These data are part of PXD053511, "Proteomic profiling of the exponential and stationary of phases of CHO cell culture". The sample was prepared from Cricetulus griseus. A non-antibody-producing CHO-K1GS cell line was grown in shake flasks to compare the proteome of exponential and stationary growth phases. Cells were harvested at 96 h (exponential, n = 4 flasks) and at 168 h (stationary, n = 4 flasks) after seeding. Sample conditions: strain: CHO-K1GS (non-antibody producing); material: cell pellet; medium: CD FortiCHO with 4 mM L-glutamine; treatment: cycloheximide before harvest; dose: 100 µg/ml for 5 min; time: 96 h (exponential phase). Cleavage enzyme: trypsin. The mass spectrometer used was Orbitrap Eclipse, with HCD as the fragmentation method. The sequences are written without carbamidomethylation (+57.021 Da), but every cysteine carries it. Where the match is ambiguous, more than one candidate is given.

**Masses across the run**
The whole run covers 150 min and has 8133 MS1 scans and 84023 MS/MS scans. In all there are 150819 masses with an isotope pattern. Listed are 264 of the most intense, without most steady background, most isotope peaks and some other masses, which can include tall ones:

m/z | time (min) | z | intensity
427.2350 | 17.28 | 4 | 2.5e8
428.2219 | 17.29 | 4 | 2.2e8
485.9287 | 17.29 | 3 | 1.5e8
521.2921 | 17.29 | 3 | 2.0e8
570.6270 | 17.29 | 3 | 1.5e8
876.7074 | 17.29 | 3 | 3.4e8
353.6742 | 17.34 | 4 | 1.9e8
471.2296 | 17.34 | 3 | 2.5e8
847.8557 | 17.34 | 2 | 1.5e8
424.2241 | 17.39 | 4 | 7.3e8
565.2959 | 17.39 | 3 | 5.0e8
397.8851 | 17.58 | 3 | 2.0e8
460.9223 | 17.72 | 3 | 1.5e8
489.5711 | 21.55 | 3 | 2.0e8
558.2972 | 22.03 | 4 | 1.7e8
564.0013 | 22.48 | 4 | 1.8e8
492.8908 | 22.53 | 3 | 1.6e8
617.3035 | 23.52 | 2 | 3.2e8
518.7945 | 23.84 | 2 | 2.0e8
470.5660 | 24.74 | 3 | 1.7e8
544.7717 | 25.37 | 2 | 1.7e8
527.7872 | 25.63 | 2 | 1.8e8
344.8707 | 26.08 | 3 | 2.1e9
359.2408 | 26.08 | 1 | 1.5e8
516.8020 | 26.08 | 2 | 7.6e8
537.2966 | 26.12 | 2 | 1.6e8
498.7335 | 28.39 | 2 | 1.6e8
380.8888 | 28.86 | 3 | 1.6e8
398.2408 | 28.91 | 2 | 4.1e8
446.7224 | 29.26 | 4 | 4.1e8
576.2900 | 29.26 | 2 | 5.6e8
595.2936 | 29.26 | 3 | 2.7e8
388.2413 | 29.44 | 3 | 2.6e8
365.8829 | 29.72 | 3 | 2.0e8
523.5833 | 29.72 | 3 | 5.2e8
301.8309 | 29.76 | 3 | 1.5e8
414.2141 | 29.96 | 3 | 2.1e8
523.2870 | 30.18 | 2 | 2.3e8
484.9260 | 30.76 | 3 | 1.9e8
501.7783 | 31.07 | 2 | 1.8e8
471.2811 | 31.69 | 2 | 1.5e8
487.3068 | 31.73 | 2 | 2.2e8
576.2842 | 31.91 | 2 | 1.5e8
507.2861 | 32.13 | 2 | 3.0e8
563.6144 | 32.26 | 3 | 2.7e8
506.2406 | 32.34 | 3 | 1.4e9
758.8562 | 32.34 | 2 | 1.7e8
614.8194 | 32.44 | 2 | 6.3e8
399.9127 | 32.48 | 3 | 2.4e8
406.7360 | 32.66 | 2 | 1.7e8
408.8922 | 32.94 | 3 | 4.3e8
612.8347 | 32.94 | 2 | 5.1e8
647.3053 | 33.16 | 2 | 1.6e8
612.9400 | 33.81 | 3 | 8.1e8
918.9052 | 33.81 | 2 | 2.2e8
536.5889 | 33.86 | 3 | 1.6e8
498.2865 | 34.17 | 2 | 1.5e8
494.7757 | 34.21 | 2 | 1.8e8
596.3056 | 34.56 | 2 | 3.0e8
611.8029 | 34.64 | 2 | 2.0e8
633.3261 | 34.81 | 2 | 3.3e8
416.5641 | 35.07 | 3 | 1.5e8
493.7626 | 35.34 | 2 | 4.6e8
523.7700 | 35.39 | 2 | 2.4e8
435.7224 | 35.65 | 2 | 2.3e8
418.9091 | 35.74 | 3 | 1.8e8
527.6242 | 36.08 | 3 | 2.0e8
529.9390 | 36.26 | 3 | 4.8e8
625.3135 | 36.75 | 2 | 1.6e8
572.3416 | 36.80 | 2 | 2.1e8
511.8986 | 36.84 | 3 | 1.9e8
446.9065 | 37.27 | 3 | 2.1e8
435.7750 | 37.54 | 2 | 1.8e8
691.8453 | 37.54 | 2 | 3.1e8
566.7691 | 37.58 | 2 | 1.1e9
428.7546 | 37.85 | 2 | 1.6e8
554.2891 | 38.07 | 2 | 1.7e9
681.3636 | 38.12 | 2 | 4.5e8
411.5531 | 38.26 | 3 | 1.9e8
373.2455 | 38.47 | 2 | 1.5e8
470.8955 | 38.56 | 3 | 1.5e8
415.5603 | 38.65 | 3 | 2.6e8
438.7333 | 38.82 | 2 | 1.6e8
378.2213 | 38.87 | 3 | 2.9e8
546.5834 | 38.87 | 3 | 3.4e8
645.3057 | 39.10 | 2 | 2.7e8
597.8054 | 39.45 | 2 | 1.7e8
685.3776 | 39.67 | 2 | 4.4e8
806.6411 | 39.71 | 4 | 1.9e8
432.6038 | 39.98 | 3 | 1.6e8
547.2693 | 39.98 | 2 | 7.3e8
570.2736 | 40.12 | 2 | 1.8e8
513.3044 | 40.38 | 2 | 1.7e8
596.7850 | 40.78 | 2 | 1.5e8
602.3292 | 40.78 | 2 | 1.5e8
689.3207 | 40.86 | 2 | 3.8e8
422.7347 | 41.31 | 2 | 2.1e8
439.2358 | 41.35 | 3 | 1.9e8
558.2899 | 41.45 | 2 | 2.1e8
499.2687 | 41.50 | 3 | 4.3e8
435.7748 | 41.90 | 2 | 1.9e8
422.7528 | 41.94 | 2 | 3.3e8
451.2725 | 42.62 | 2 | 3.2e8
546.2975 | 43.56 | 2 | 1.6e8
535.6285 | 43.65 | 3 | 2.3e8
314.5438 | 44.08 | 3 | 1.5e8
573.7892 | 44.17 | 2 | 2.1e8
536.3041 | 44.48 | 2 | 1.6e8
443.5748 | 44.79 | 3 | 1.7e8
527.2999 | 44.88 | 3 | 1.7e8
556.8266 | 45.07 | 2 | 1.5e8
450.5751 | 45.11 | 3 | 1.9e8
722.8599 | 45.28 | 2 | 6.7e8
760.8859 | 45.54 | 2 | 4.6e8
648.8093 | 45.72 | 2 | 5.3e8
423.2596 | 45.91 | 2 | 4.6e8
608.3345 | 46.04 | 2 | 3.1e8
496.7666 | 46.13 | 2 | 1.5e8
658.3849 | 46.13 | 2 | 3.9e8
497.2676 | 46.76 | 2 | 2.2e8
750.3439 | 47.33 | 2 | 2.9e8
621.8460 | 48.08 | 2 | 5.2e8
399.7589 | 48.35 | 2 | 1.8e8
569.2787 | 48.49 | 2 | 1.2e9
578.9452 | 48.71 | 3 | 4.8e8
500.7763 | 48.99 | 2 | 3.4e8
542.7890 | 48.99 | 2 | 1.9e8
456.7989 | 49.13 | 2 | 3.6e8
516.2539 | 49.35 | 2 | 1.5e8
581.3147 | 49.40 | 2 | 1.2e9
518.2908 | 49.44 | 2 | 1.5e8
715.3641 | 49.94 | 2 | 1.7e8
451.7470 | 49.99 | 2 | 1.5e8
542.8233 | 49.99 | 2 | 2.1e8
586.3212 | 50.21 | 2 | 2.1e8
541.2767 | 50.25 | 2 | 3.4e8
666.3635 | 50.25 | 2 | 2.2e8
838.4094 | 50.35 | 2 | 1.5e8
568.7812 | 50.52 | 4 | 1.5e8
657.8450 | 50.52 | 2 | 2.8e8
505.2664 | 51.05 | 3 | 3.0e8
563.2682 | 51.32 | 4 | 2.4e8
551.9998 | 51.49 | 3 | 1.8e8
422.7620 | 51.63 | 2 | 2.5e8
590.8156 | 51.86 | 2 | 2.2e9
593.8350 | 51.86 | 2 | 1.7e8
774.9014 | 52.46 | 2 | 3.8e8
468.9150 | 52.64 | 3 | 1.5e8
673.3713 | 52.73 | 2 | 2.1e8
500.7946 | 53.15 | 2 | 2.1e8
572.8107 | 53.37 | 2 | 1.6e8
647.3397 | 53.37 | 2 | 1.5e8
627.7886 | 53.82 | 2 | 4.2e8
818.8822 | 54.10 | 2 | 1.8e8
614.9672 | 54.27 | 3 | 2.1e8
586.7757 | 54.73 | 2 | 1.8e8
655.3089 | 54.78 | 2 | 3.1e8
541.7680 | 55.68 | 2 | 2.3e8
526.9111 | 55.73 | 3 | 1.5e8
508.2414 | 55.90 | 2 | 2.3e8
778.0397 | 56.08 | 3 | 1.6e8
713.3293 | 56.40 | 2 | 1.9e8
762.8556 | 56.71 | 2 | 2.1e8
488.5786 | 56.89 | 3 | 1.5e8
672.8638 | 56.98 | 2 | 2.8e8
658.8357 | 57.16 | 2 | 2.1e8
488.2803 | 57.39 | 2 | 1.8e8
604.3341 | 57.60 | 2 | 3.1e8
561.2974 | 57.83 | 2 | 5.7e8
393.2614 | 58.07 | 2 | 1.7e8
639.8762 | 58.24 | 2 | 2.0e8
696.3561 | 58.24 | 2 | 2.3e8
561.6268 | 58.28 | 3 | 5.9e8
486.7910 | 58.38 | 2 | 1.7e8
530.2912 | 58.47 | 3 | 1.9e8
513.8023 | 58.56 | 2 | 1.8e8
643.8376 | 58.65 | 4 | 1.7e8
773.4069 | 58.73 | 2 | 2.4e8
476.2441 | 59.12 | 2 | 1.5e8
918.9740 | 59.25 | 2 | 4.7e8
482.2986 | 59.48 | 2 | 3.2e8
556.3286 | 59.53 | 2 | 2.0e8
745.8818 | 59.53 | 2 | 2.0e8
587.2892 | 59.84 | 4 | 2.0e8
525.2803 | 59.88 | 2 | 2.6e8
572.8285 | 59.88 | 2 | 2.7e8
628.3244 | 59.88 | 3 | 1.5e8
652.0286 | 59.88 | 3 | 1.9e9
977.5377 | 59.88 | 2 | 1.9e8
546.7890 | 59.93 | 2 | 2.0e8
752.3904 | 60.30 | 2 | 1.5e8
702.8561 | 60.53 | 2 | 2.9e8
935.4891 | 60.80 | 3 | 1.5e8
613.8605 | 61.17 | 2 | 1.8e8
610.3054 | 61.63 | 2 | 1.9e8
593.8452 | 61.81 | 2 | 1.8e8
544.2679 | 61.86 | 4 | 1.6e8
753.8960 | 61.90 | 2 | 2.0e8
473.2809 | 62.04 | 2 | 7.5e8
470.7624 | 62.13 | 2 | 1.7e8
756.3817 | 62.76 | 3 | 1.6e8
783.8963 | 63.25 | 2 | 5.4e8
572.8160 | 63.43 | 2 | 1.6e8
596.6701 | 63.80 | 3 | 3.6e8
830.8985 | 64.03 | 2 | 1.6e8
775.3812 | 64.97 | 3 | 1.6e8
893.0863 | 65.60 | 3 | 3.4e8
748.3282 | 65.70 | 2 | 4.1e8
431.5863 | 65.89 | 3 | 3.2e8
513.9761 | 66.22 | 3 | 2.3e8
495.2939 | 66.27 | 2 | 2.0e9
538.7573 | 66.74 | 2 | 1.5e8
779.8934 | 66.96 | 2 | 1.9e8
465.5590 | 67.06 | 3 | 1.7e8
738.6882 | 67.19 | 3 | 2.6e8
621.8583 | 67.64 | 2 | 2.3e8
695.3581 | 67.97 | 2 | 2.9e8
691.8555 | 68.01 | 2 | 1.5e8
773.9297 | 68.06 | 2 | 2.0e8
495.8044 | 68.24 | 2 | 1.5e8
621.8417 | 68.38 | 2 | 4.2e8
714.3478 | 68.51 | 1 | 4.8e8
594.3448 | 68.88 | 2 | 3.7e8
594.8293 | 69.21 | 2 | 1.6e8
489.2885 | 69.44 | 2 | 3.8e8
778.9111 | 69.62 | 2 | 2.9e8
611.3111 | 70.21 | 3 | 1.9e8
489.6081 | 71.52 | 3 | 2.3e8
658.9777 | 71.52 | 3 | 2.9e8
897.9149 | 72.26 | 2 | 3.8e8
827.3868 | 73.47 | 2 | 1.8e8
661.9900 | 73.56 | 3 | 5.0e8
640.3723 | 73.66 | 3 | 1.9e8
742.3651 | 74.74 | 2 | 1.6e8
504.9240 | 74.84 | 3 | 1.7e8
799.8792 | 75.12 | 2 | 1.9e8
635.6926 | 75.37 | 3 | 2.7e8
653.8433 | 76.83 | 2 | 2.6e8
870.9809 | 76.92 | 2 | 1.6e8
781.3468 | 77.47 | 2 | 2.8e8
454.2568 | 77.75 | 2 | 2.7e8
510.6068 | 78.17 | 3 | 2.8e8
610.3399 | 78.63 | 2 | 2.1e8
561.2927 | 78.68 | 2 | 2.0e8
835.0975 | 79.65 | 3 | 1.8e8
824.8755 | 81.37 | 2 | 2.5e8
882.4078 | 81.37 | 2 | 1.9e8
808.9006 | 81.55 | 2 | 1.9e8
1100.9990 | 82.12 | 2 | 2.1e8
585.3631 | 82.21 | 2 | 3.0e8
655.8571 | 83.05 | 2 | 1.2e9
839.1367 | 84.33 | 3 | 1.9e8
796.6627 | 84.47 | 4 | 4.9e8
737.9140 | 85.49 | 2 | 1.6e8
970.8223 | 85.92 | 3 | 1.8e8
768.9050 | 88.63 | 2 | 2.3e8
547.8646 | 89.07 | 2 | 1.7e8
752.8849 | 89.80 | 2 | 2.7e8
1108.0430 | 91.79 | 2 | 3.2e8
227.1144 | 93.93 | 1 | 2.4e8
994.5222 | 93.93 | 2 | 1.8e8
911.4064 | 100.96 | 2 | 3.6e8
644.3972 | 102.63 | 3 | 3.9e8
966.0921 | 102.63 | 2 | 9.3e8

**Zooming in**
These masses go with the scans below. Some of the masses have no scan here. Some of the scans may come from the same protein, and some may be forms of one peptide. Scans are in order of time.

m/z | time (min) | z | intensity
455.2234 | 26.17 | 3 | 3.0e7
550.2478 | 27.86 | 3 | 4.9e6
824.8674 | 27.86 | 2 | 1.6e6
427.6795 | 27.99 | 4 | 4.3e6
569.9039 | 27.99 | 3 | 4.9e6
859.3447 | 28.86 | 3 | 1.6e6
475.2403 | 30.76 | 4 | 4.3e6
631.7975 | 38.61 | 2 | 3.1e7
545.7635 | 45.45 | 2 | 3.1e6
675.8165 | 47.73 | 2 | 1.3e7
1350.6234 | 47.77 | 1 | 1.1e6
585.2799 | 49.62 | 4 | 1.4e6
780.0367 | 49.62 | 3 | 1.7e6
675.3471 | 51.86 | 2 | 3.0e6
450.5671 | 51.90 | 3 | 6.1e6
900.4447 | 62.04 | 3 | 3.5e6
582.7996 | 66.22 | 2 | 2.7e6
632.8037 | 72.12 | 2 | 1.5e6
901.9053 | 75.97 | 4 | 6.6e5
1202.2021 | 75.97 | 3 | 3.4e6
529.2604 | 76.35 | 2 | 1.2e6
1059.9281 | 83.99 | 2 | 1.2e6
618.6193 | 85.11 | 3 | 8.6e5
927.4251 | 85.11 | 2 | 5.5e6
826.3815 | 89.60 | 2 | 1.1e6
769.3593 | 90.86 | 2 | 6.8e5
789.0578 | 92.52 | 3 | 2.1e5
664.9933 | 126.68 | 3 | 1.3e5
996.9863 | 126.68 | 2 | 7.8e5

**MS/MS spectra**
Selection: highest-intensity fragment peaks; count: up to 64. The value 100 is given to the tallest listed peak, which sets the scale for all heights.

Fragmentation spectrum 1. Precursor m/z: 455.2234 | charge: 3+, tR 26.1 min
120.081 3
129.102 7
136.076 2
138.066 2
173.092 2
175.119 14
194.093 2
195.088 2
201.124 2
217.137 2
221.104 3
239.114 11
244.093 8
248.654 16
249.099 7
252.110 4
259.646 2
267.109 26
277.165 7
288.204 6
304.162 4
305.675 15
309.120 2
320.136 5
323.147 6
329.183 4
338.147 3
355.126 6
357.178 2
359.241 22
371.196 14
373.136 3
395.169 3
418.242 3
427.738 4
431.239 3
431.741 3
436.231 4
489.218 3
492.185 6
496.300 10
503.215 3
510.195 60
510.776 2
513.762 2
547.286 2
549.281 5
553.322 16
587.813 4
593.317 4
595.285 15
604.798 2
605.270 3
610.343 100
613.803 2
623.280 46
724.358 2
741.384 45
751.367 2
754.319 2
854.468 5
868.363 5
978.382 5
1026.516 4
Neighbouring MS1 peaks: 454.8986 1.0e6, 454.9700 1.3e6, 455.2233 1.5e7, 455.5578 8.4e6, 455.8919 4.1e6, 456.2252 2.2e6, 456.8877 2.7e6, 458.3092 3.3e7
Interpretation: HEAGDIMGGHAIR
ID confidence: almost certain, 99%
Runners-up: n/a
Source protein: Cathepsin B (Ctsb, G3H0L9)
Fragment annotation:
175.119: y1
195.088: int(GH)
239.114: a2
244.093: int(AGD)
248.654: y4^2+
249.099: b2-H2O
252.110: int(GGH)
267.109: b2
277.165: y5^2+
288.204: y2
305.675: y6^2+
320.136: b3-H2O
323.147: int(GGHA)
338.147: b3
357.178: int(AGDI)
359.241: y3
371.196: y7^2+
373.136: int(EAGD)
395.169: b4
427.738: y8^2+
492.185: b5-H2O
496.300: y4
503.215: b10^2+
510.195: b5
513.762: y10^2+
549.281: y11^2+
553.322: y5
593.317: y6-NH3
595.285: a6
604.798: y12-H2O^2+
605.270: b6-H2O
610.343: y6
613.803: y12^2+
623.280: b6
724.358: y7-NH3
741.384: y7
754.319: b7
854.468: y8
868.363: b9
1026.516: y10

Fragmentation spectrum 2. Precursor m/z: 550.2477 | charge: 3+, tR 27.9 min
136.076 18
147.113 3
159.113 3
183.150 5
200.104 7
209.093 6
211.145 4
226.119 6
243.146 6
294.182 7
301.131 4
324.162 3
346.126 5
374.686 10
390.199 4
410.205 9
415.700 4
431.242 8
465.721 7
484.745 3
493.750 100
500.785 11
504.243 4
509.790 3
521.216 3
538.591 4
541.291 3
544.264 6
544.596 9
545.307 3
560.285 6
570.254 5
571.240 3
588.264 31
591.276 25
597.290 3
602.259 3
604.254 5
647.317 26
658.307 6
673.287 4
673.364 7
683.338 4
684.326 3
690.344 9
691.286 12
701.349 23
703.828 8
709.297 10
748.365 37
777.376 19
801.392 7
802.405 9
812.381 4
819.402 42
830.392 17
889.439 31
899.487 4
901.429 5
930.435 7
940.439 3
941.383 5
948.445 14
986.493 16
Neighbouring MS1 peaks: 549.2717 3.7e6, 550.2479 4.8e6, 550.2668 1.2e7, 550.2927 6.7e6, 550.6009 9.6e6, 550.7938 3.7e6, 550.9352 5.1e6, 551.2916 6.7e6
Interpretation: HYGYTSYSVSNNEK
ID confidence: almost certain, 99%
Runners-up: n/a
Source protein: Cathepsin B (Ctsb, G3H0L9)
Fragment annotation:
136.076: immonium Y
147.113: y1
301.131: b2
390.199: y3
504.243: y4
521.216: b4
591.276: y5
604.254: b5-H2O
690.344: y6
691.286: b6-H2O
709.297: b6
777.376: y7
940.439: y8
941.383: b8-H2O
Probable second peptide in the scan: NKTEDLEATSEHFK (3+), giving b2 243.146, y2 294.182, y3 431.242, y4 560.285, b5 588.264, y5 647.317, b6 701.349, y6 748.365, y7 819.402, b7 830.392, b8 901.429, y8 948.445

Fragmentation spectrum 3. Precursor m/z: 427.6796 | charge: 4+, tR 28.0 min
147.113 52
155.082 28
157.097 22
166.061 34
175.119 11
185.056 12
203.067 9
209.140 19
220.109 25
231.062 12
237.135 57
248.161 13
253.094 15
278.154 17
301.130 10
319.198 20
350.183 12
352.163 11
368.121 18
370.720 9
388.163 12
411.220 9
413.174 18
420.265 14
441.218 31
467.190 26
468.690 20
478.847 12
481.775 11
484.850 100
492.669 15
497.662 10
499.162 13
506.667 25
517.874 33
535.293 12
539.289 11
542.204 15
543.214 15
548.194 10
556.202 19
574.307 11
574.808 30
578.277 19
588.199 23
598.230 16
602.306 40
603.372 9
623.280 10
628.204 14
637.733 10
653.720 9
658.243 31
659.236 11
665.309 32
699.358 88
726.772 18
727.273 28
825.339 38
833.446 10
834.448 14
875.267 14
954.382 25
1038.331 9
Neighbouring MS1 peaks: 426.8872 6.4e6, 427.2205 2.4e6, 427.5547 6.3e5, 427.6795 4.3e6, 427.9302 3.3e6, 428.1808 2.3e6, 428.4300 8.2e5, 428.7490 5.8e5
Interpretation: GVVHDDMECSHYMK
ID confidence: almost certain, 99%
Runners-up: n/a
Source protein: Methionine aminopeptidase 2 (Metap2, G3HBJ9)
Fragment annotation:
147.113: y1
157.097: b2
278.154: y2
352.163: int(VHD)
368.121: int(HDD)
388.163: int(SHY)
413.174: y6^2+
441.218: y3
467.190: int(VHDD)
468.690: y7-H2O^2+
484.850: y11^3+
499.162: int(HDDM)
517.874: y12^3+
543.214: y8^2+
548.194: int(CSHY)
578.277: y4
623.280: b6
658.243: y10^2+
665.309: y5
726.772: y11^2+
727.273: y11^2+ isotope
825.339: y6
954.382: y7

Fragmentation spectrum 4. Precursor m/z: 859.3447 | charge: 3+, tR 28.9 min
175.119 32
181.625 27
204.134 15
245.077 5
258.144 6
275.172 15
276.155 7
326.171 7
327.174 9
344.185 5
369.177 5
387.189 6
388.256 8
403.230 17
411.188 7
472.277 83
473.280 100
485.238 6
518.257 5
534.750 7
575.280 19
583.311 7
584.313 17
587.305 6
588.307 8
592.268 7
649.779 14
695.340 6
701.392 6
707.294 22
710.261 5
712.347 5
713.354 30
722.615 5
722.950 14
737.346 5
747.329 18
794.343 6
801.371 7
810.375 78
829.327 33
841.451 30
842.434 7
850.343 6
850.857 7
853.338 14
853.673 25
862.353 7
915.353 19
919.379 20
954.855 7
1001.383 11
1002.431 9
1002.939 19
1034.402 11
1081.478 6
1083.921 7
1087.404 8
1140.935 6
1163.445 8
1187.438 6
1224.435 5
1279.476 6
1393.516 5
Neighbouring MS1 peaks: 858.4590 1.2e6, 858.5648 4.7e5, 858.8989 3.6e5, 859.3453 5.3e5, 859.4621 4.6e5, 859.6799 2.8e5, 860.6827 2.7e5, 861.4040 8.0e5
Interpretation: [Gln->pyro-Glu]-QALDEKERDDDDEDGDGDGDGAAGK
ID confidence: almost certain, 99%
Runners-up: n/a
Source protein: Methionine aminopeptidase 2 (Metap2, G3HBJ9)
Fragment annotation:
204.134: y2
258.144: y3-NH3
275.172: y3
369.177: int(EKE-H2O)
387.189: int(EKE)
403.230: y5
411.188: b4
518.257: y6
534.750: b9^2+
575.280: y7
592.268: b10^2+
649.779: b11^2+
707.294: b12^2+
747.329: y9
829.327: b14^2+
853.338: precursor-H2O^3+
853.673: precursor-NH3^3+
862.353: y10
915.353: b16^2+
919.379: y11
954.855: y19^2+
1001.383: b18^2+
1034.402: y12
1087.404: b20^2+
1140.935: y22^2+
1163.445: y13
1393.516: y15

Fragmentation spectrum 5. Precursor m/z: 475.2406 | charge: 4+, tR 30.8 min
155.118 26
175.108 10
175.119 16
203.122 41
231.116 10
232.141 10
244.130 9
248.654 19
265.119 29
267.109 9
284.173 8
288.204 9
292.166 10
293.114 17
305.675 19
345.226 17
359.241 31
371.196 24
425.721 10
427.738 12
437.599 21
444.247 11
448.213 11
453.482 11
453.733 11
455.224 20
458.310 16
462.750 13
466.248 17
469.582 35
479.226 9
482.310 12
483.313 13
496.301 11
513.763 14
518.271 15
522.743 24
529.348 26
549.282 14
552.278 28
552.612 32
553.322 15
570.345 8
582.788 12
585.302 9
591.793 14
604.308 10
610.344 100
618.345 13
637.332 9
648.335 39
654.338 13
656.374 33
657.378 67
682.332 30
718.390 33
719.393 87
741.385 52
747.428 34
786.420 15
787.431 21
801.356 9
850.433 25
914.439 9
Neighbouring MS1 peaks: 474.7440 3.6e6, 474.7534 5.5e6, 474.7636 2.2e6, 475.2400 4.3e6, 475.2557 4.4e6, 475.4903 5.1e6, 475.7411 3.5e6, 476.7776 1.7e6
Relative to scan 1, this peptide measures about 534.28 Da heavier. The peaks in common include scan 1's y5, y6, y6^2+, y7, y7^2+, y8^2+, y10^2+ and y11^2+.
Interpretation: SGVYKHEAGDIMGGHAIR
ID confidence: almost certain, 99%
Runners-up: n/a
Source protein: Cathepsin B (Ctsb, G3H0L9)
Fragment annotation:
175.119: y1
244.130: b3
248.654: y4^2+
288.204: y2
305.675: y6^2+
359.241: y3
371.196: y7^2+
427.738: y8^2+
453.482: y17^4+
453.733: y17^4+ isotope
455.224: y13^3+
496.301: y4
513.763: y10^2+
522.743: b10^2+
549.282: y11^2+
552.278: y15^3+
552.612: y15^3+ isotope
553.322: y5
585.302: y16^3+
604.308: y17^3+
610.344: y6
654.338: b6-H2O
682.332: y13^2+
741.385: y7

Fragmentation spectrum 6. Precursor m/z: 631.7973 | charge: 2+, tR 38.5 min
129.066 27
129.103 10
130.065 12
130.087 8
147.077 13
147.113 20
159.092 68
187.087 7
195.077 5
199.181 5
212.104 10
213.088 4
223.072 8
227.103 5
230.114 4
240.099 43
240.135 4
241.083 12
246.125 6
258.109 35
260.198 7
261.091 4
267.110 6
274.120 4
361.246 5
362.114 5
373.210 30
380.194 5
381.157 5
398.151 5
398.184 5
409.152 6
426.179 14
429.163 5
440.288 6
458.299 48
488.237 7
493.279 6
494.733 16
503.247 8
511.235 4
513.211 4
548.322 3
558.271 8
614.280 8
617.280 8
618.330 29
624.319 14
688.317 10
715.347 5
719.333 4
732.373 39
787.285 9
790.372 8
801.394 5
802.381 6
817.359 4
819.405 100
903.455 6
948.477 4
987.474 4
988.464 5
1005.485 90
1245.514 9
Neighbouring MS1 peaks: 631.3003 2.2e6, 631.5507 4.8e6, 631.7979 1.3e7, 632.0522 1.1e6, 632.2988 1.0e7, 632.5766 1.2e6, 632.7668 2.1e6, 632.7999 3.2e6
Interpretation: EQWSNCPTIK
ID confidence: almost certain, 99%
Runners-up: n/a
Source protein: Cathepsin B (Ctsb, G3H0L9)
Fragment annotation:
129.103: y1-H2O
130.087: y1-NH3
147.113: y1
159.092: immonium W
230.114: a2
240.099: b2-H2O
241.083: b2-NH3
246.125: int(WS-CO)
258.109: b2
260.198: y2
274.120: int(WS)
361.246: y3
362.114: int(SNC)
426.179: b3-H2O
440.288: y4-H2O
458.299: y4
494.733: y8-NH3^2+
503.247: y8^2+
513.211: b4-H2O
558.271: y9-H2O^2+
618.330: y5
715.347: y6-NH3
732.373: y6
787.285: b6-H2O
801.394: y7-H2O
802.381: y7-NH3
819.405: y7
987.474: y8-H2O
988.464: y8-NH3
1005.485: y8
Probable second peptide in the scan: ILEHMPVSNQKPDTDEAEDPEK (4+), giving y3 373.210, y4 488.237, b4 493.279, y5 617.280, b5 624.319, y6 688.317, y7 817.359, y11 1245.514

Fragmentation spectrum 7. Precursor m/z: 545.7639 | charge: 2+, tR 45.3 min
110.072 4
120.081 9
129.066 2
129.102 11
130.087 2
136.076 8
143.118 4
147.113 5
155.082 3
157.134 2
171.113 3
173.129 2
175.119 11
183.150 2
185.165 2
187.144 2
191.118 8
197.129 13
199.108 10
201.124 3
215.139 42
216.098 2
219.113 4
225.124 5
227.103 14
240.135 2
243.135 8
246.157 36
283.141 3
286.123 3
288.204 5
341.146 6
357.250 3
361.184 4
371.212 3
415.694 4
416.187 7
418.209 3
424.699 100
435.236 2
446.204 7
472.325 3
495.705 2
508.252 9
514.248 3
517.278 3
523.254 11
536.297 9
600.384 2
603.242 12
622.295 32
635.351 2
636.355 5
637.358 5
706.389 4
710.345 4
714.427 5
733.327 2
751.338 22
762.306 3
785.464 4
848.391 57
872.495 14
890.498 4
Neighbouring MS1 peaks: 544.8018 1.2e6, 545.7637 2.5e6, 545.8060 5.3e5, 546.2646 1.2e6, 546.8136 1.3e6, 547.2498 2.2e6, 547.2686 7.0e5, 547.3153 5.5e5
Interpretation: ELPENFDAR
ID confidence: almost certain, 99%
Runners-up: n/a
Source protein: Cathepsin B (Ctsb, G3H0L9)
Fragment annotation:
120.081: immonium F
175.119: y1
199.108: int(PE-CO)
215.139: a2
225.124: b2-H2O
227.103: int(PE)
243.135: b2
246.157: y2
341.146: int(PEN)
361.184: y3
415.694: y7-H2O^2+
416.187: y7-NH3^2+
424.699: y7^2+
508.252: y4
603.242: int(PENFD)
622.295: y5
733.327: y6-H2O
751.338: y6
848.391: y7

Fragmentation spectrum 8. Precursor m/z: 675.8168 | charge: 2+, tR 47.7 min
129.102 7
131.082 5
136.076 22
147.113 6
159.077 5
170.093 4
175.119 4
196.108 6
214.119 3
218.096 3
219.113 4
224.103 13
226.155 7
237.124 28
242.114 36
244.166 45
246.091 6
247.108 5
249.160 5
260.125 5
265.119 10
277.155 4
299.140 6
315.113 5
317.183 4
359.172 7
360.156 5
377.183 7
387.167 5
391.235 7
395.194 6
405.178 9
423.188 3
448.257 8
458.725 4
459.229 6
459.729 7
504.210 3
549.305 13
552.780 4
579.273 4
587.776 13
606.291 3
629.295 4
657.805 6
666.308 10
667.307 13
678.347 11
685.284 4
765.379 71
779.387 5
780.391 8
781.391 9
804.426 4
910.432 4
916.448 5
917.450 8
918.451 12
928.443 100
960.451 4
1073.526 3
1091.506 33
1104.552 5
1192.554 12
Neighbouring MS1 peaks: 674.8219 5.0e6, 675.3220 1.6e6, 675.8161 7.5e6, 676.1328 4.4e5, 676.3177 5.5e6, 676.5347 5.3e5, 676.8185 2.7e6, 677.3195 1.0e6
Interpretation: GTTYYSETGFPK
ID confidence: almost certain, 99%
Runners-up: n/a
Source protein: Tetraspanin (Tspan6, G3H5Y9)
Fragment annotation:
129.102: y1-H2O
131.082: a2
136.076: immonium Y
147.113: y1
159.077: b2
226.155: y2-H2O
237.124: int(TY-CO)
242.114: b3-H2O
244.166: y2
247.108: int(TY-H2O)
260.125: b3
265.119: int(TY)
391.235: y3
395.194: a4
405.178: b4-H2O
423.188: b4
448.257: y4
549.305: y5
587.776: y10-H2O^2+
667.307: precursor-NH3^2+
678.347: y6
765.379: y7
910.432: y8-H2O
928.443: y8
1091.506: y9
1192.554: y10
Probable second peptide in the scan: NMSVHLSPCFR (2+), giving y1 175.119, b2 246.091, y4 579.273, y5 666.308, y6 779.387, y7 916.448

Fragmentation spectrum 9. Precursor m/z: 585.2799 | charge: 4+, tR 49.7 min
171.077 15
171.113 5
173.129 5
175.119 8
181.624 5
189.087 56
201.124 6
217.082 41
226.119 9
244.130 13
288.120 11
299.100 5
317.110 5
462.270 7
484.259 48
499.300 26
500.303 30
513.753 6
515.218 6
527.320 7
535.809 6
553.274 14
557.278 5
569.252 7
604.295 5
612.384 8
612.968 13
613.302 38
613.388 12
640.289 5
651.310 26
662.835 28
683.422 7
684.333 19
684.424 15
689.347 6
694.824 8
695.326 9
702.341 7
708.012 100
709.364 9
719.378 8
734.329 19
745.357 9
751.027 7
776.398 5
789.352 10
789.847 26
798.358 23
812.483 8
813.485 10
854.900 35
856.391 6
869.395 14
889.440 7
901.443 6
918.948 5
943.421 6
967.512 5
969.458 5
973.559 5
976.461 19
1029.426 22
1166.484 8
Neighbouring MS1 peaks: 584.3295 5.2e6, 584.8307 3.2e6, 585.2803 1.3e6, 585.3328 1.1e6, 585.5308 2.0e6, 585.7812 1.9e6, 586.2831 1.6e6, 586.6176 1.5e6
Interpretation: SEAVDKIQSTLHCCGVTNYR
ID confidence: almost certain, 99%
Runners-up: n/a
Source protein: Tetraspanin (Tspan6, G3H5Y9)
Fragment annotation:
171.113: int(AV)
173.129: int(VT-CO)
175.119: y1
189.087: a2
201.124: int(VT)
217.082: b2
244.130: int(DK)
288.120: b3
515.218: y8^2+
553.274: y4
612.968: y15^3+
640.289: y10^2+
651.310: y16^3+
684.333: y17^3+
708.012: y18^3+
709.364: y6
734.329: y12^2+
751.027: y19^3+
789.352: y13-H2O^2+
789.847: y13-NH3^2+
798.358: y13^2+
854.900: y14^2+
869.395: y7
918.948: y15^2+
976.461: y16^2+
1029.426: y8
1166.484: y9

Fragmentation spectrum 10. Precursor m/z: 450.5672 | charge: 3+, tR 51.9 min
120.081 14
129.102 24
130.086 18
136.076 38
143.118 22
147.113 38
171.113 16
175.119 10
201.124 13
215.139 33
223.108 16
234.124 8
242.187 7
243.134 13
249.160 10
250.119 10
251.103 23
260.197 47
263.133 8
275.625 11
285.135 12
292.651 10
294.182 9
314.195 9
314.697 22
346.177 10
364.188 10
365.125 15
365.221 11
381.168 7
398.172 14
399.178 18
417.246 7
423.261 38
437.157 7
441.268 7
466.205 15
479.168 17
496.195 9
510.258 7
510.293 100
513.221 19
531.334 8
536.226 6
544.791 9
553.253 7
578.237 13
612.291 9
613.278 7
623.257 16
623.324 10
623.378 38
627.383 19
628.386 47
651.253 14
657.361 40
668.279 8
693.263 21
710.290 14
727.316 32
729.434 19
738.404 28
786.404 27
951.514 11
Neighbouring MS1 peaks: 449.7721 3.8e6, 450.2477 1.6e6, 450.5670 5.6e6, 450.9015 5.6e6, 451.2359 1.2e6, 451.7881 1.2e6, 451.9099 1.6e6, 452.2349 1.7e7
Interpretation: NFHNVDISYLK
ID confidence: almost certain, 99%
Runners-up: n/a
Source protein: Cathepsin B (Ctsb, G3H0L9)
Fragment annotation:
120.081: immonium F
129.102: y1-H2O
130.086: y1-NH3
136.076: immonium Y
147.113: y1
201.124: int(IS)
223.108: int(SY-CO)
234.124: a2
242.187: y2-H2O
251.103: int(SY)
260.197: y2
285.135: int(FH)
346.177: int(ISY-H2O)
364.188: int(ISY)
381.168: b3-H2O
399.178: b3
423.261: y3
466.205: int(HNVD)
496.195: b4-NH3
510.293: y4
513.221: b4
544.791: y9^2+
612.291: b5
623.378: y5
710.290: b6-NH3
727.316: b6
738.404: y6
951.514: y8

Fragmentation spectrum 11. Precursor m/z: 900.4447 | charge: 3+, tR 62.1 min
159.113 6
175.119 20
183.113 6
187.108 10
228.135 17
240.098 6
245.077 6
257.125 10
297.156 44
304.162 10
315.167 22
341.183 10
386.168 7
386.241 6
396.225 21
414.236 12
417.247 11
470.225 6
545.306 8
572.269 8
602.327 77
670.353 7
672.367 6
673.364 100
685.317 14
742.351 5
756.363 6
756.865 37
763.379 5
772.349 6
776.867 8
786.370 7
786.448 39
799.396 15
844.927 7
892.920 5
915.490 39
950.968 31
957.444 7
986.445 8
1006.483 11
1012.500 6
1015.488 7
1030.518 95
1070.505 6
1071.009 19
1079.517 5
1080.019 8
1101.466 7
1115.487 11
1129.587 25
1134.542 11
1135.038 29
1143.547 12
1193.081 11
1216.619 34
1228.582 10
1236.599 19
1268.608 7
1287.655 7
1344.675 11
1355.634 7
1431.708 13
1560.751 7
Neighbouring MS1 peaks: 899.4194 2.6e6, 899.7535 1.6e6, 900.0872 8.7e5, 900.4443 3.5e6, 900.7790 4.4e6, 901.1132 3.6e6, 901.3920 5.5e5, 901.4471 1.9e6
Interpretation: GAVSVQQEPDKESGASVDEIAGQLER
ID confidence: almost certain, 99%
Runners-up: n/a
Source protein: a variant or close relative of Methionine aminopeptidase 2 (Metap2, G3HBJ9)
Fragment annotation:
159.113: int(VS-CO)
175.119: y1
187.108: int(VS)
228.135: b3
245.077: int(DE)
257.125: int(QQ)
297.156: b4-H2O
304.162: y2
315.167: b4
341.183: int(PDK)
386.168: int(QQE)
386.241: a5
396.225: b5-H2O
414.236: b5
417.247: y3
470.225: int(EPDK)
545.306: y4
602.327: y5
670.353: b7
673.364: y6
742.351: b15^2+
776.867: b16-H2O^2+
786.448: y7
799.396: b8
844.927: y16^2+
892.920: b18^2+
915.490: y8
950.968: y18^2+
957.444: b19^2+
1006.483: y19-H2O^2+
1012.500: y9-H2O
1015.488: y19^2+
1030.518: y9
1070.505: y20-H2O^2+
1071.009: y20-NH3^2+
1079.517: y20^2+
1080.019: y20^2+ isotope
1129.587: y10
1134.542: y21-H2O^2+
1135.038: y21-NH3^2+
1143.547: y21^2+
1193.081: y22^2+
1216.619: y11
1236.599: y23^2+
1268.608: b12
1287.655: y12
1344.675: y13
1355.634: b13
1431.708: y14
1560.751: y15

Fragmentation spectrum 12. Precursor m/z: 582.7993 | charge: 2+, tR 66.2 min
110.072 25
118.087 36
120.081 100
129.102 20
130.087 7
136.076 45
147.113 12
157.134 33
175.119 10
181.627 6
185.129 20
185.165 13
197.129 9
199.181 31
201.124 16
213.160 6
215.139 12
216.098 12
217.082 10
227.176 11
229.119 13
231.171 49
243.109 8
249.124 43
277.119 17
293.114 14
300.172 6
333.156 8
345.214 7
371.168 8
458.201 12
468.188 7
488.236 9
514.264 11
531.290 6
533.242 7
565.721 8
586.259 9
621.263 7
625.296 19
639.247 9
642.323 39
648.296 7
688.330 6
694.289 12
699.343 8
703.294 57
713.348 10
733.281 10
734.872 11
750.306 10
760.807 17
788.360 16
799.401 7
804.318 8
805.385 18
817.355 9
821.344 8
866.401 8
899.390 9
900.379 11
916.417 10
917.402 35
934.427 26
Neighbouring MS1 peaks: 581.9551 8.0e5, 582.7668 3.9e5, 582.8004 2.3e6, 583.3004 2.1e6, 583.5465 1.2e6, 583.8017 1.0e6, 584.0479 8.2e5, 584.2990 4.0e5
Interpretation: AITNNQYEIV
ID confidence: almost certain, 99%
Runners-up: n/a
Source protein: Tetraspanin (Tspan6, G3H5Y9)
Fragment annotation:
118.087: y1
136.076: immonium Y
157.134: a2
185.129: b2
213.160: y2-H2O
231.171: y2
458.201: int(TNNQ)
514.264: b5
625.296: b6-NH3
642.323: b6
788.360: b7-NH3
805.385: b7
916.417: b8-H2O
917.402: b8-NH3
934.427: b8

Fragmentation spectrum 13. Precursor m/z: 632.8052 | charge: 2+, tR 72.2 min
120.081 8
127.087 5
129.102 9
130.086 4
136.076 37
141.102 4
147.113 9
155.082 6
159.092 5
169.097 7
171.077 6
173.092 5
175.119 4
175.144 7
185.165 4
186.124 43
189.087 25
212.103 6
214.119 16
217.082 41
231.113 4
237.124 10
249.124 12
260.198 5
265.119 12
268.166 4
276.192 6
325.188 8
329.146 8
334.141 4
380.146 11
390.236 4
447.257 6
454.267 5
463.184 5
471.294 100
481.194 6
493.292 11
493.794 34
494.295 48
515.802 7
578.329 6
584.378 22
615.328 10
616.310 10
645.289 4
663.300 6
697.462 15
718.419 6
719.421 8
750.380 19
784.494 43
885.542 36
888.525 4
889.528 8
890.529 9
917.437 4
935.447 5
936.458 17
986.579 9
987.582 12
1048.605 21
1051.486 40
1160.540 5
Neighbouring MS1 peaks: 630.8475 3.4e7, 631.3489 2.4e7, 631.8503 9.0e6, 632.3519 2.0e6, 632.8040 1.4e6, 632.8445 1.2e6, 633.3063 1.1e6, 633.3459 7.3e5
Interpretation: NVDWGDNGLFK
ID confidence: almost certain, 99%
Runners-up: n/a
Source protein: Cathepsin B (Ctsb, G3H0L9)
Fragment annotation:
120.081: immonium F
129.102: y1-H2O
130.086: y1-NH3
147.113: y1
159.092: immonium W
186.124: a2
214.119: b2
329.146: b3
390.236: y3-NH3
447.257: y4-NH3
578.329: y5
750.380: y7
936.458: y8
1051.486: y9

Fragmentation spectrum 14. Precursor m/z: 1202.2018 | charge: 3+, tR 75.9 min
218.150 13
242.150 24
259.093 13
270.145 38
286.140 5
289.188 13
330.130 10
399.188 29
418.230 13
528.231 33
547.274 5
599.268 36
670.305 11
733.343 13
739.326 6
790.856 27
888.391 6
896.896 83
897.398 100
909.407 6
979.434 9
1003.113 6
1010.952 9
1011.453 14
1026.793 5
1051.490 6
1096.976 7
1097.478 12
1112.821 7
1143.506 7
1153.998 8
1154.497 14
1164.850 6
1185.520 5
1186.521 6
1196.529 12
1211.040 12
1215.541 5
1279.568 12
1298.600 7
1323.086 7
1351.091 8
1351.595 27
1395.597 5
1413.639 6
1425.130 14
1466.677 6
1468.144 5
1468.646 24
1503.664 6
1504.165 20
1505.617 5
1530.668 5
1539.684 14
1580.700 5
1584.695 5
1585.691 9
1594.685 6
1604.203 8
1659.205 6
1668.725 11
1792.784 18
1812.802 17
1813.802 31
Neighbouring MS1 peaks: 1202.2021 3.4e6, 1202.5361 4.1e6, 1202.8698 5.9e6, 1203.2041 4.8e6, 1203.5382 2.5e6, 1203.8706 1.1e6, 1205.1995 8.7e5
Interpretation: [Acetyl]-AGVEEAASFGSHLNGDLDPDDREEGTSSTAEEAAK
ID confidence: almost certain, 99%
Runners-up: n/a
Source protein: Methionine aminopeptidase 2 (Metap2, G3HBJ9)
Fragment annotation:
218.150: y2
242.150: a3
259.093: int(EE)
270.145: b3
286.140: int(GVE)
289.188: y3
330.130: int(EEA)
399.188: b4
418.230: y4
528.231: b5
547.274: y5
599.268: b6
670.305: b7
733.343: y14^2+
739.326: b8-H2O
790.856: y15^2+
888.391: y17-NH3^2+
896.896: y17^2+
897.398: y17^2+ isotope
1010.952: y19^2+
1011.453: y19^2+ isotope
1051.490: y11
1096.976: y21^2+
1097.478: y21^2+ isotope
1153.998: y22^2+
1154.497: y22^2+ isotope
1185.520: b12
1186.521: b12 isotope
1196.529: precursor-NH3^3+
1298.600: b13
1351.091: y26^2+
1468.144: y28^2+
1503.664: y29^2+
1530.668: y30-NH3^2+
1580.700: y15
1584.695: b16
1585.691: b16 isotope
1792.784: y17
1812.802: b18
1813.802: b18 isotope

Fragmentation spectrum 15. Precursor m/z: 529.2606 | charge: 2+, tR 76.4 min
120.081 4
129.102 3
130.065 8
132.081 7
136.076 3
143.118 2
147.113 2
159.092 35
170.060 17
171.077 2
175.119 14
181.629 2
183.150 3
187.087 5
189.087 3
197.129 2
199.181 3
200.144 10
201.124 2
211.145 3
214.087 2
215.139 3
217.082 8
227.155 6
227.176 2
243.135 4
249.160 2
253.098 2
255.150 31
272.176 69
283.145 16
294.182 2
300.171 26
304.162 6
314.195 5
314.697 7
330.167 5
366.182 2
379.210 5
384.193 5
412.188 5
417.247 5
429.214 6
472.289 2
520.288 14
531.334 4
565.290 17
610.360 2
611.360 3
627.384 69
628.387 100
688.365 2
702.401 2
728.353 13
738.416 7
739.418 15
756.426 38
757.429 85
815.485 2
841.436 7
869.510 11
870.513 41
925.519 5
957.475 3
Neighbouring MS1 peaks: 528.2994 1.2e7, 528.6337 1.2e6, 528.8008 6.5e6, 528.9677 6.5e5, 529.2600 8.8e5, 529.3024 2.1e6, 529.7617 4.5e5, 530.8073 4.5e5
Interpretation: TDLYWGRF
ID confidence: highly likely, 90%
Runners-up: n/a
Source protein: Cathepsin B (Ctsb, G3H0L9)
Fragment annotation:
120.081: immonium F
136.076: immonium Y
159.092: immonium W
189.087: a2
217.082: b2
283.145: y4^2+
330.167: b3
379.210: y3
565.290: y4
728.353: y5
841.436: y6

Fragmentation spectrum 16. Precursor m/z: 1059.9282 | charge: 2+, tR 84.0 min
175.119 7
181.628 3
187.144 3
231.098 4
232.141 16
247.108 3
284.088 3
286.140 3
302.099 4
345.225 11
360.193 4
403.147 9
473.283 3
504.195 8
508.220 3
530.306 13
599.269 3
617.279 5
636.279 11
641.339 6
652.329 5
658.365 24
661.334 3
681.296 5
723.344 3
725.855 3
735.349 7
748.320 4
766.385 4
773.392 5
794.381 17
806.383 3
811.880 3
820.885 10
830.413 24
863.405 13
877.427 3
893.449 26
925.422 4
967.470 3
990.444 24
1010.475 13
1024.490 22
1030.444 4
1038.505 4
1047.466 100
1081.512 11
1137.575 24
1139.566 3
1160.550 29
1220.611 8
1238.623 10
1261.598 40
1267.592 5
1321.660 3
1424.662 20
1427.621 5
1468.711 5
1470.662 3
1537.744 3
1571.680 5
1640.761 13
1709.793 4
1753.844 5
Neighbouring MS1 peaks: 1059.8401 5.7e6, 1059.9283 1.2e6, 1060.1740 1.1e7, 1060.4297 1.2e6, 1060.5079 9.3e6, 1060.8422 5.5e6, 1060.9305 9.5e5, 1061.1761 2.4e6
Interpretation: DQGSCGSCWAFGAVGAMSDR
ID confidence: highly likely, 90%
Runners-up: n/a
Source protein: Cathepsin B (Ctsb, G3H0L9)
Fragment annotation:
175.119: y1
284.088: b3-NH3
508.220: y4
636.279: y6
735.349: y7
806.383: y8
863.405: y9
1010.475: y10
1081.512: y11
1267.592: y12
1427.621: y13
1571.680: y15
Probable second peptide in the scan: VASGNDHLVMLTTEGDLYTLGCGDQGQLGR (3+), giving y2 232.141, y3 345.225, y4 473.283, y5 530.306, y6 658.365, b7 681.296, y7 773.392, b8 794.381, y8 830.413, b9 893.449, y9 990.444, b10 1024.490, y10 1047.466, b11 1137.575, y11 1160.550, b12 1238.623, y12 1261.598, y13 1424.662, b14 1468.711, y14 1537.744, b16 1640.761, y16 1709.793, b17 1753.844

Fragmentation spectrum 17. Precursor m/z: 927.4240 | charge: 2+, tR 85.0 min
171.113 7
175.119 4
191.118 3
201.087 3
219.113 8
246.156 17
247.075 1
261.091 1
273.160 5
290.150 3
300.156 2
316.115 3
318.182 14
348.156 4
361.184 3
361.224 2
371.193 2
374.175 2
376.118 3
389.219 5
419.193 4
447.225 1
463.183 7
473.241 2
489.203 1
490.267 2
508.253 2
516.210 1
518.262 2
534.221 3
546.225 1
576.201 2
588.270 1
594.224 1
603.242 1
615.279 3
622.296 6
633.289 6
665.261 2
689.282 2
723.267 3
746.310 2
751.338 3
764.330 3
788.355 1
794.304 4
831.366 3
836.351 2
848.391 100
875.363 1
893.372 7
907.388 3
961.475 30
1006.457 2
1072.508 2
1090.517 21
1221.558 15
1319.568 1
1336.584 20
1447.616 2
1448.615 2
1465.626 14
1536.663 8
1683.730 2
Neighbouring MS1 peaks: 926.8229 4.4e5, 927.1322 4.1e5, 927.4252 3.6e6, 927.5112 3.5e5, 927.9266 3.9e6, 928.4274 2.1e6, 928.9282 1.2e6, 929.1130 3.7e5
Compared with scan 7, this peptide measures about 763.32 Da heavier. Shared peaks include that scan's y1, y2, y3, y4, y5, y6 and y7. Shifted by that mass: scan 7's b2 to 1006.457 (b9 here).
Interpretation: VAFAEDMELPENFDAR
ID confidence: almost certain, 99%
Runners-up: n/a
Source protein: Cathepsin B (Ctsb, G3H0L9)
Fragment annotation:
171.113: b2
175.119: y1
191.118: int(AF-CO)
201.087: int(AE)
219.113: int(AF)
246.156: y2
247.075: int(DM)
261.091: int(ME)
290.150: int(AFA)
316.115: int(AED)
318.182: b3
348.156: int(FAE)
361.184: y3
361.224: a4
374.175: int(MEL)
376.118: int(EDM)
389.219: b4
419.193: int(AFAE)
463.183: int(FAED)
489.203: int(DMEL)
490.267: a5
508.253: y4
518.262: b5
603.242: int(PENFD)
615.279: b6-H2O
622.296: y5
633.289: b6
751.338: y6
764.330: b7
831.366: y7-NH3
848.391: y7
875.363: b8-H2O
893.372: b8
961.475: y8
1006.457: b9
1072.508: y9-H2O
1090.517: y9
1221.558: y10
1319.568: y11-NH3
1336.584: y11
1447.616: y12-H2O
1448.615: y12-H2O isotope
1465.626: y12
1536.663: y13
1683.730: y14

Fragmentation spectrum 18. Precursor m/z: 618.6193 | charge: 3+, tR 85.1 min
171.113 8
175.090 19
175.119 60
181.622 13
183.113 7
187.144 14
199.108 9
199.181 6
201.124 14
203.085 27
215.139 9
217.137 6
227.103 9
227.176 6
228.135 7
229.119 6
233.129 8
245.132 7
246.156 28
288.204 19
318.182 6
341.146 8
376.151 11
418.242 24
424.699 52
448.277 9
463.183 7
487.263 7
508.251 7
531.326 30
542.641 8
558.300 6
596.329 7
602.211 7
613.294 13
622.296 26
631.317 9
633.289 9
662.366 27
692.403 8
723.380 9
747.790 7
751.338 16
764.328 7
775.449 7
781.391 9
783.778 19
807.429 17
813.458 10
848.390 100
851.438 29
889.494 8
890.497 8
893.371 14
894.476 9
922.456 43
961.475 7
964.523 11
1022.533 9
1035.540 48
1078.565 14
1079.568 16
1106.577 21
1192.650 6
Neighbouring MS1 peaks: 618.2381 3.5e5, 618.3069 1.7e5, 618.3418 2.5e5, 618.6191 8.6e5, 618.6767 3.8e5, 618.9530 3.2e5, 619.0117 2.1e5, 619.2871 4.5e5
Same neutral mass as scan 17, in a different charge state and at about the same time. Recurring here: scan 17's b8, y1, y2, y4, y5, y6, y7 and y8.
Interpretation: VAFAEDMELPENFDAR
ID confidence: almost certain, 99%
Runners-up: n/a
Source protein: Cathepsin B (Ctsb, G3H0L9)
Fragment annotation:
171.113: b2
175.119: y1
246.156: y2
318.182: b3
341.146: int(PEN)
424.699: y7^2+
463.183: int(FAED)
508.251: y4
622.296: y5
633.289: b6
751.338: y6
764.328: b7
848.390: y7
893.371: b8
961.475: y8
Probable second peptide in the scan: MALDDMISTLK (2+), giving b2 203.085, y4 448.277, y6 692.403, y7 807.429, y8 922.456, y9 1035.540, y10 1106.577

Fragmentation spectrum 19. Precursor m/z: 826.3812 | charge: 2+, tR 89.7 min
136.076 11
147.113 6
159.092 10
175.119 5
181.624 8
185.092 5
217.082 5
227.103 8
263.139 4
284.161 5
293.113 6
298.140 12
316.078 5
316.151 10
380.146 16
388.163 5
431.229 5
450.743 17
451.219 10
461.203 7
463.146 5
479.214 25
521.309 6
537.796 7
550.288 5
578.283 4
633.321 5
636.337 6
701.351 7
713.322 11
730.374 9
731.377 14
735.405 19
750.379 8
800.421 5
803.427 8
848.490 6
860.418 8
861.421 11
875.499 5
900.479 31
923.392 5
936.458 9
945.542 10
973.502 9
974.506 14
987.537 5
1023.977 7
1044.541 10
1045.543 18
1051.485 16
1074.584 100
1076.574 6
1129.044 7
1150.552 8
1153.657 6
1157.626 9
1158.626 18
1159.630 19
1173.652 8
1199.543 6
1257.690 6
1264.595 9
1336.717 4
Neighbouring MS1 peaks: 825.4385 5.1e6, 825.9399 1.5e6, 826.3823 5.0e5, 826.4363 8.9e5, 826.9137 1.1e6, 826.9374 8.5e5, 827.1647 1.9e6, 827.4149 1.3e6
Relative to scan 13, the neutral mass is about 387.15 Da heavier. The peaks in common include scan 13's y1, y7, y8 and y9.
Interpretation: NSWNVDWGDNGLFK
ID confidence: highly likely, 90%
Runners-up: n/a
Source protein: Cathepsin B (Ctsb, G3H0L9)
Fragment annotation:
147.113: y1
159.092: immonium W
388.163: b3
750.379: y7
936.458: y8
1051.485: y9
1150.552: y10
1264.595: y11

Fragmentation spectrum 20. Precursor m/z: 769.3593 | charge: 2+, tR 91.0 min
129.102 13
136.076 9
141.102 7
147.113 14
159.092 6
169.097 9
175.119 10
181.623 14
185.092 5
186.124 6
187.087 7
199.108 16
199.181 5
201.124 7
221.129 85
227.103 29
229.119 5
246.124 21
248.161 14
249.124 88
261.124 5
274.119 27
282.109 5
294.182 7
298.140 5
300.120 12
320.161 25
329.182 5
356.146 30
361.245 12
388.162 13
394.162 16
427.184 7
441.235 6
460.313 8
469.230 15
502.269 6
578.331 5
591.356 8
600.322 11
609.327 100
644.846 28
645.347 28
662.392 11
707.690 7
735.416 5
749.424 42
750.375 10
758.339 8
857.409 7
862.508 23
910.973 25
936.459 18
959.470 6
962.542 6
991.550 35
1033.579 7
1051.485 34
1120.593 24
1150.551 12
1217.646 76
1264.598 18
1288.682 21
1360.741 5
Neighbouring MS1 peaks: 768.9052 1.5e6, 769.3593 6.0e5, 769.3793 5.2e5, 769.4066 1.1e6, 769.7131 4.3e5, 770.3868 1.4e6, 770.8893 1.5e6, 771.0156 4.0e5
Against scan 19, the neutral mass is about 114.04 Da lighter. Shared peaks include scan 19's y1, y7, y8, y9, y10 and y11. Shifted by that mass: that scan's b3 to 274.119 (b2 here).
Interpretation: SWNVDWGDNGLFK
ID confidence: almost certain, 99%
Runners-up: n/a
Source protein: Cathepsin B (Ctsb, G3H0L9)
Fragment annotation:
129.102: y1-H2O
147.113: y1
159.092: immonium W
246.124: a2
274.119: b2
294.182: y2
388.162: b3
578.331: y5
750.375: y7
936.459: y8
1051.485: y9
1150.551: y10
1264.598: y11

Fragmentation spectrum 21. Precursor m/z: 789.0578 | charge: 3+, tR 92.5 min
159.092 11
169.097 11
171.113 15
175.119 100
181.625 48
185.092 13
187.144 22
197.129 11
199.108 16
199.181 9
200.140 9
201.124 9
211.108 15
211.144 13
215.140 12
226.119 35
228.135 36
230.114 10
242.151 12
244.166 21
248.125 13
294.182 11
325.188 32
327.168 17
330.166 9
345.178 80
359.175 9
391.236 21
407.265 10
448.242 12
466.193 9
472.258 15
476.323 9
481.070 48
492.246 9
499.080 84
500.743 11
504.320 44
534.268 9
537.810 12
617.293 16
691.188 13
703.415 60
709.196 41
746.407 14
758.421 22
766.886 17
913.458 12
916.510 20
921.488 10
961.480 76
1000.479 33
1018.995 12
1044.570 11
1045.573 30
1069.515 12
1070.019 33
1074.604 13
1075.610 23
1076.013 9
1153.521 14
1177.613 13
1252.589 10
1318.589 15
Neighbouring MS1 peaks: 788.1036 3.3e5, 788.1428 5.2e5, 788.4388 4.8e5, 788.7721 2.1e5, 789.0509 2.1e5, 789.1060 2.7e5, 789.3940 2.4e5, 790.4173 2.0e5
Interpretation: VQTDPPSVPICDLYPNGVFPK with a sodium ion in place of a proton (+21.982 Da); the site is not settled
ID confidence: about even, 40%
Runners-up: n/a
Source protein: Methionine aminopeptidase 2 (Metap2, G3HBJ9), if the peptide is right
Fragment annotation:
200.140: a2
211.108: b2-NH3
228.135: b2
244.166: y2
391.236: y3
758.421: y7
921.488: y8
961.480: y17^2+
1018.995: y18^2+
1069.515: y19^2+

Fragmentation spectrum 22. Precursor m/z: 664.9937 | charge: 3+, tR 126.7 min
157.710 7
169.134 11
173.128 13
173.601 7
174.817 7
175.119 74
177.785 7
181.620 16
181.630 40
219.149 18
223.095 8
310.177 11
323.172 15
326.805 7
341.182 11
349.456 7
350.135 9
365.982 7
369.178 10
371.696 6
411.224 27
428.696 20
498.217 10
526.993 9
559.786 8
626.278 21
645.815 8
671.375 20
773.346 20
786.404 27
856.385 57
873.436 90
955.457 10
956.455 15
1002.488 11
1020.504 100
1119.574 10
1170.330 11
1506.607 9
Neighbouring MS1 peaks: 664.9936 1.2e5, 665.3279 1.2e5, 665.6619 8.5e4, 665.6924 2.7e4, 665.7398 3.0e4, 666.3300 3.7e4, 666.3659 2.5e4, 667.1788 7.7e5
Interpretation: N[Deamidated]GPVEGAFTVFSDFLTYK
ID confidence: almost certain, 98%
Runners-up: n/a
Source protein: Cathepsin B (Ctsb, G3H0L9)
Fragment annotation:
310.177: y2
341.182: a4
350.135: int(FSD)
369.178: b4
411.224: y3
498.217: b5
626.278: b7
671.375: y5
773.346: b8
786.404: y6
856.385: b9-H2O
873.436: y7
955.457: b10-H2O
1002.488: y8-H2O
1020.504: y8
1119.574: y9

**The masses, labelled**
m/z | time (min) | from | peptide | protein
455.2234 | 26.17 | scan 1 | HEAGDIMGGHAIR | Ctsb
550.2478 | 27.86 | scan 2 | HYGYTSYSVSNNEK | Ctsb
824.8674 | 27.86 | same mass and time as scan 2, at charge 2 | HYGYTSYSVSNNEK | Ctsb
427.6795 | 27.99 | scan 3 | GVVHDDMECSHYMK | Metap2
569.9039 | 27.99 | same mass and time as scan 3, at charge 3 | GVVHDDMECSHYMK | Metap2
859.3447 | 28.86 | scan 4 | [Gln->pyro-Glu]-QALDEKERDDDDEDGDGDGDGAAGK | Metap2
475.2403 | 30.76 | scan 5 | SGVYKHEAGDIMGGHAIR | Ctsb
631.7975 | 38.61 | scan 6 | EQWSNCPTIK | Ctsb
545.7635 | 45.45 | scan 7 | ELPENFDAR | Ctsb
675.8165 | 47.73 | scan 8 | GTTYYSETGFPK | Tspan6
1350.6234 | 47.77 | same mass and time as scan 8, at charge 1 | GTTYYSETGFPK | Tspan6
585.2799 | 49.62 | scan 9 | SEAVDKIQSTLHCCGVTNYR | Tspan6
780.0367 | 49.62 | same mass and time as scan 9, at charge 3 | SEAVDKIQSTLHCCGVTNYR | Tspan6
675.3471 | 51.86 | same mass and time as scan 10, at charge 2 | NFHNVDISYLK | Ctsb
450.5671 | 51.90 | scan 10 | NFHNVDISYLK | Ctsb
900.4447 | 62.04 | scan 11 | GAVSVQQEPDKESGASVDEIAGQLER | a variant or close relative of Metap2
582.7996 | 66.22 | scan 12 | AITNNQYEIV | Tspan6
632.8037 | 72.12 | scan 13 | NVDWGDNGLFK | Ctsb
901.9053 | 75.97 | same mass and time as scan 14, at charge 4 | [Acetyl]-AGVEEAASFGSHLNGDLDPDDREEGTSSTAEEAAK | Metap2
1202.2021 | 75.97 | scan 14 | [Acetyl]-AGVEEAASFGSHLNGDLDPDDREEGTSSTAEEAAK | Metap2
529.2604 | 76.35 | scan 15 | TDLYWGRF | Ctsb
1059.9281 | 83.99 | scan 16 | DQGSCGSCWAFGAVGAMSDR | Ctsb
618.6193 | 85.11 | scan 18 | VAFAEDMELPENFDAR | Ctsb
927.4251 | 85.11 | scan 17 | VAFAEDMELPENFDAR | Ctsb
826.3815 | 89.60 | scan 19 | NSWNVDWGDNGLFK | Ctsb
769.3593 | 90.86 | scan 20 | SWNVDWGDNGLFK | Ctsb
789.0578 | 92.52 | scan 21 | VQTDPPSVPICDLYPNGVFPK + a sodium ion in place of a proton (+21.982 Da) (site open) (only a guess) | Metap2, if the peptide is right
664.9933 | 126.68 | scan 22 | N[Deamidated]GPVEGAFTVFSDFLTYK | Ctsb
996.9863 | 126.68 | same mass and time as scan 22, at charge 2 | N[Deamidated]GPVEGAFTVFSDFLTYK | Ctsb

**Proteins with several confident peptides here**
- Scans 1, 2, 5, 6, 7, 10, 13, 15, 16, 17, 18, 19, 20 and 22: 13 peptides of Cathepsin B (Ctsb, G3H0L9). These scans cover residues 46-56, 72-97, 101-120, 224-237, 246-281, 298-311 and 332-339 of its 339 residues.
- Scans 3, 4, 11 and 14: 4 peptides of Methionine aminopeptidase 2 (Metap2, G3HBJ9) or of its close relatives. Scan 21 may belong here too.
- Scans 8, 9 and 12: 3 peptides of Tetraspanin (Tspan6, G3H5Y9). These scans cover residues 141-160, 164-175 and 236-245 of its 245 residues.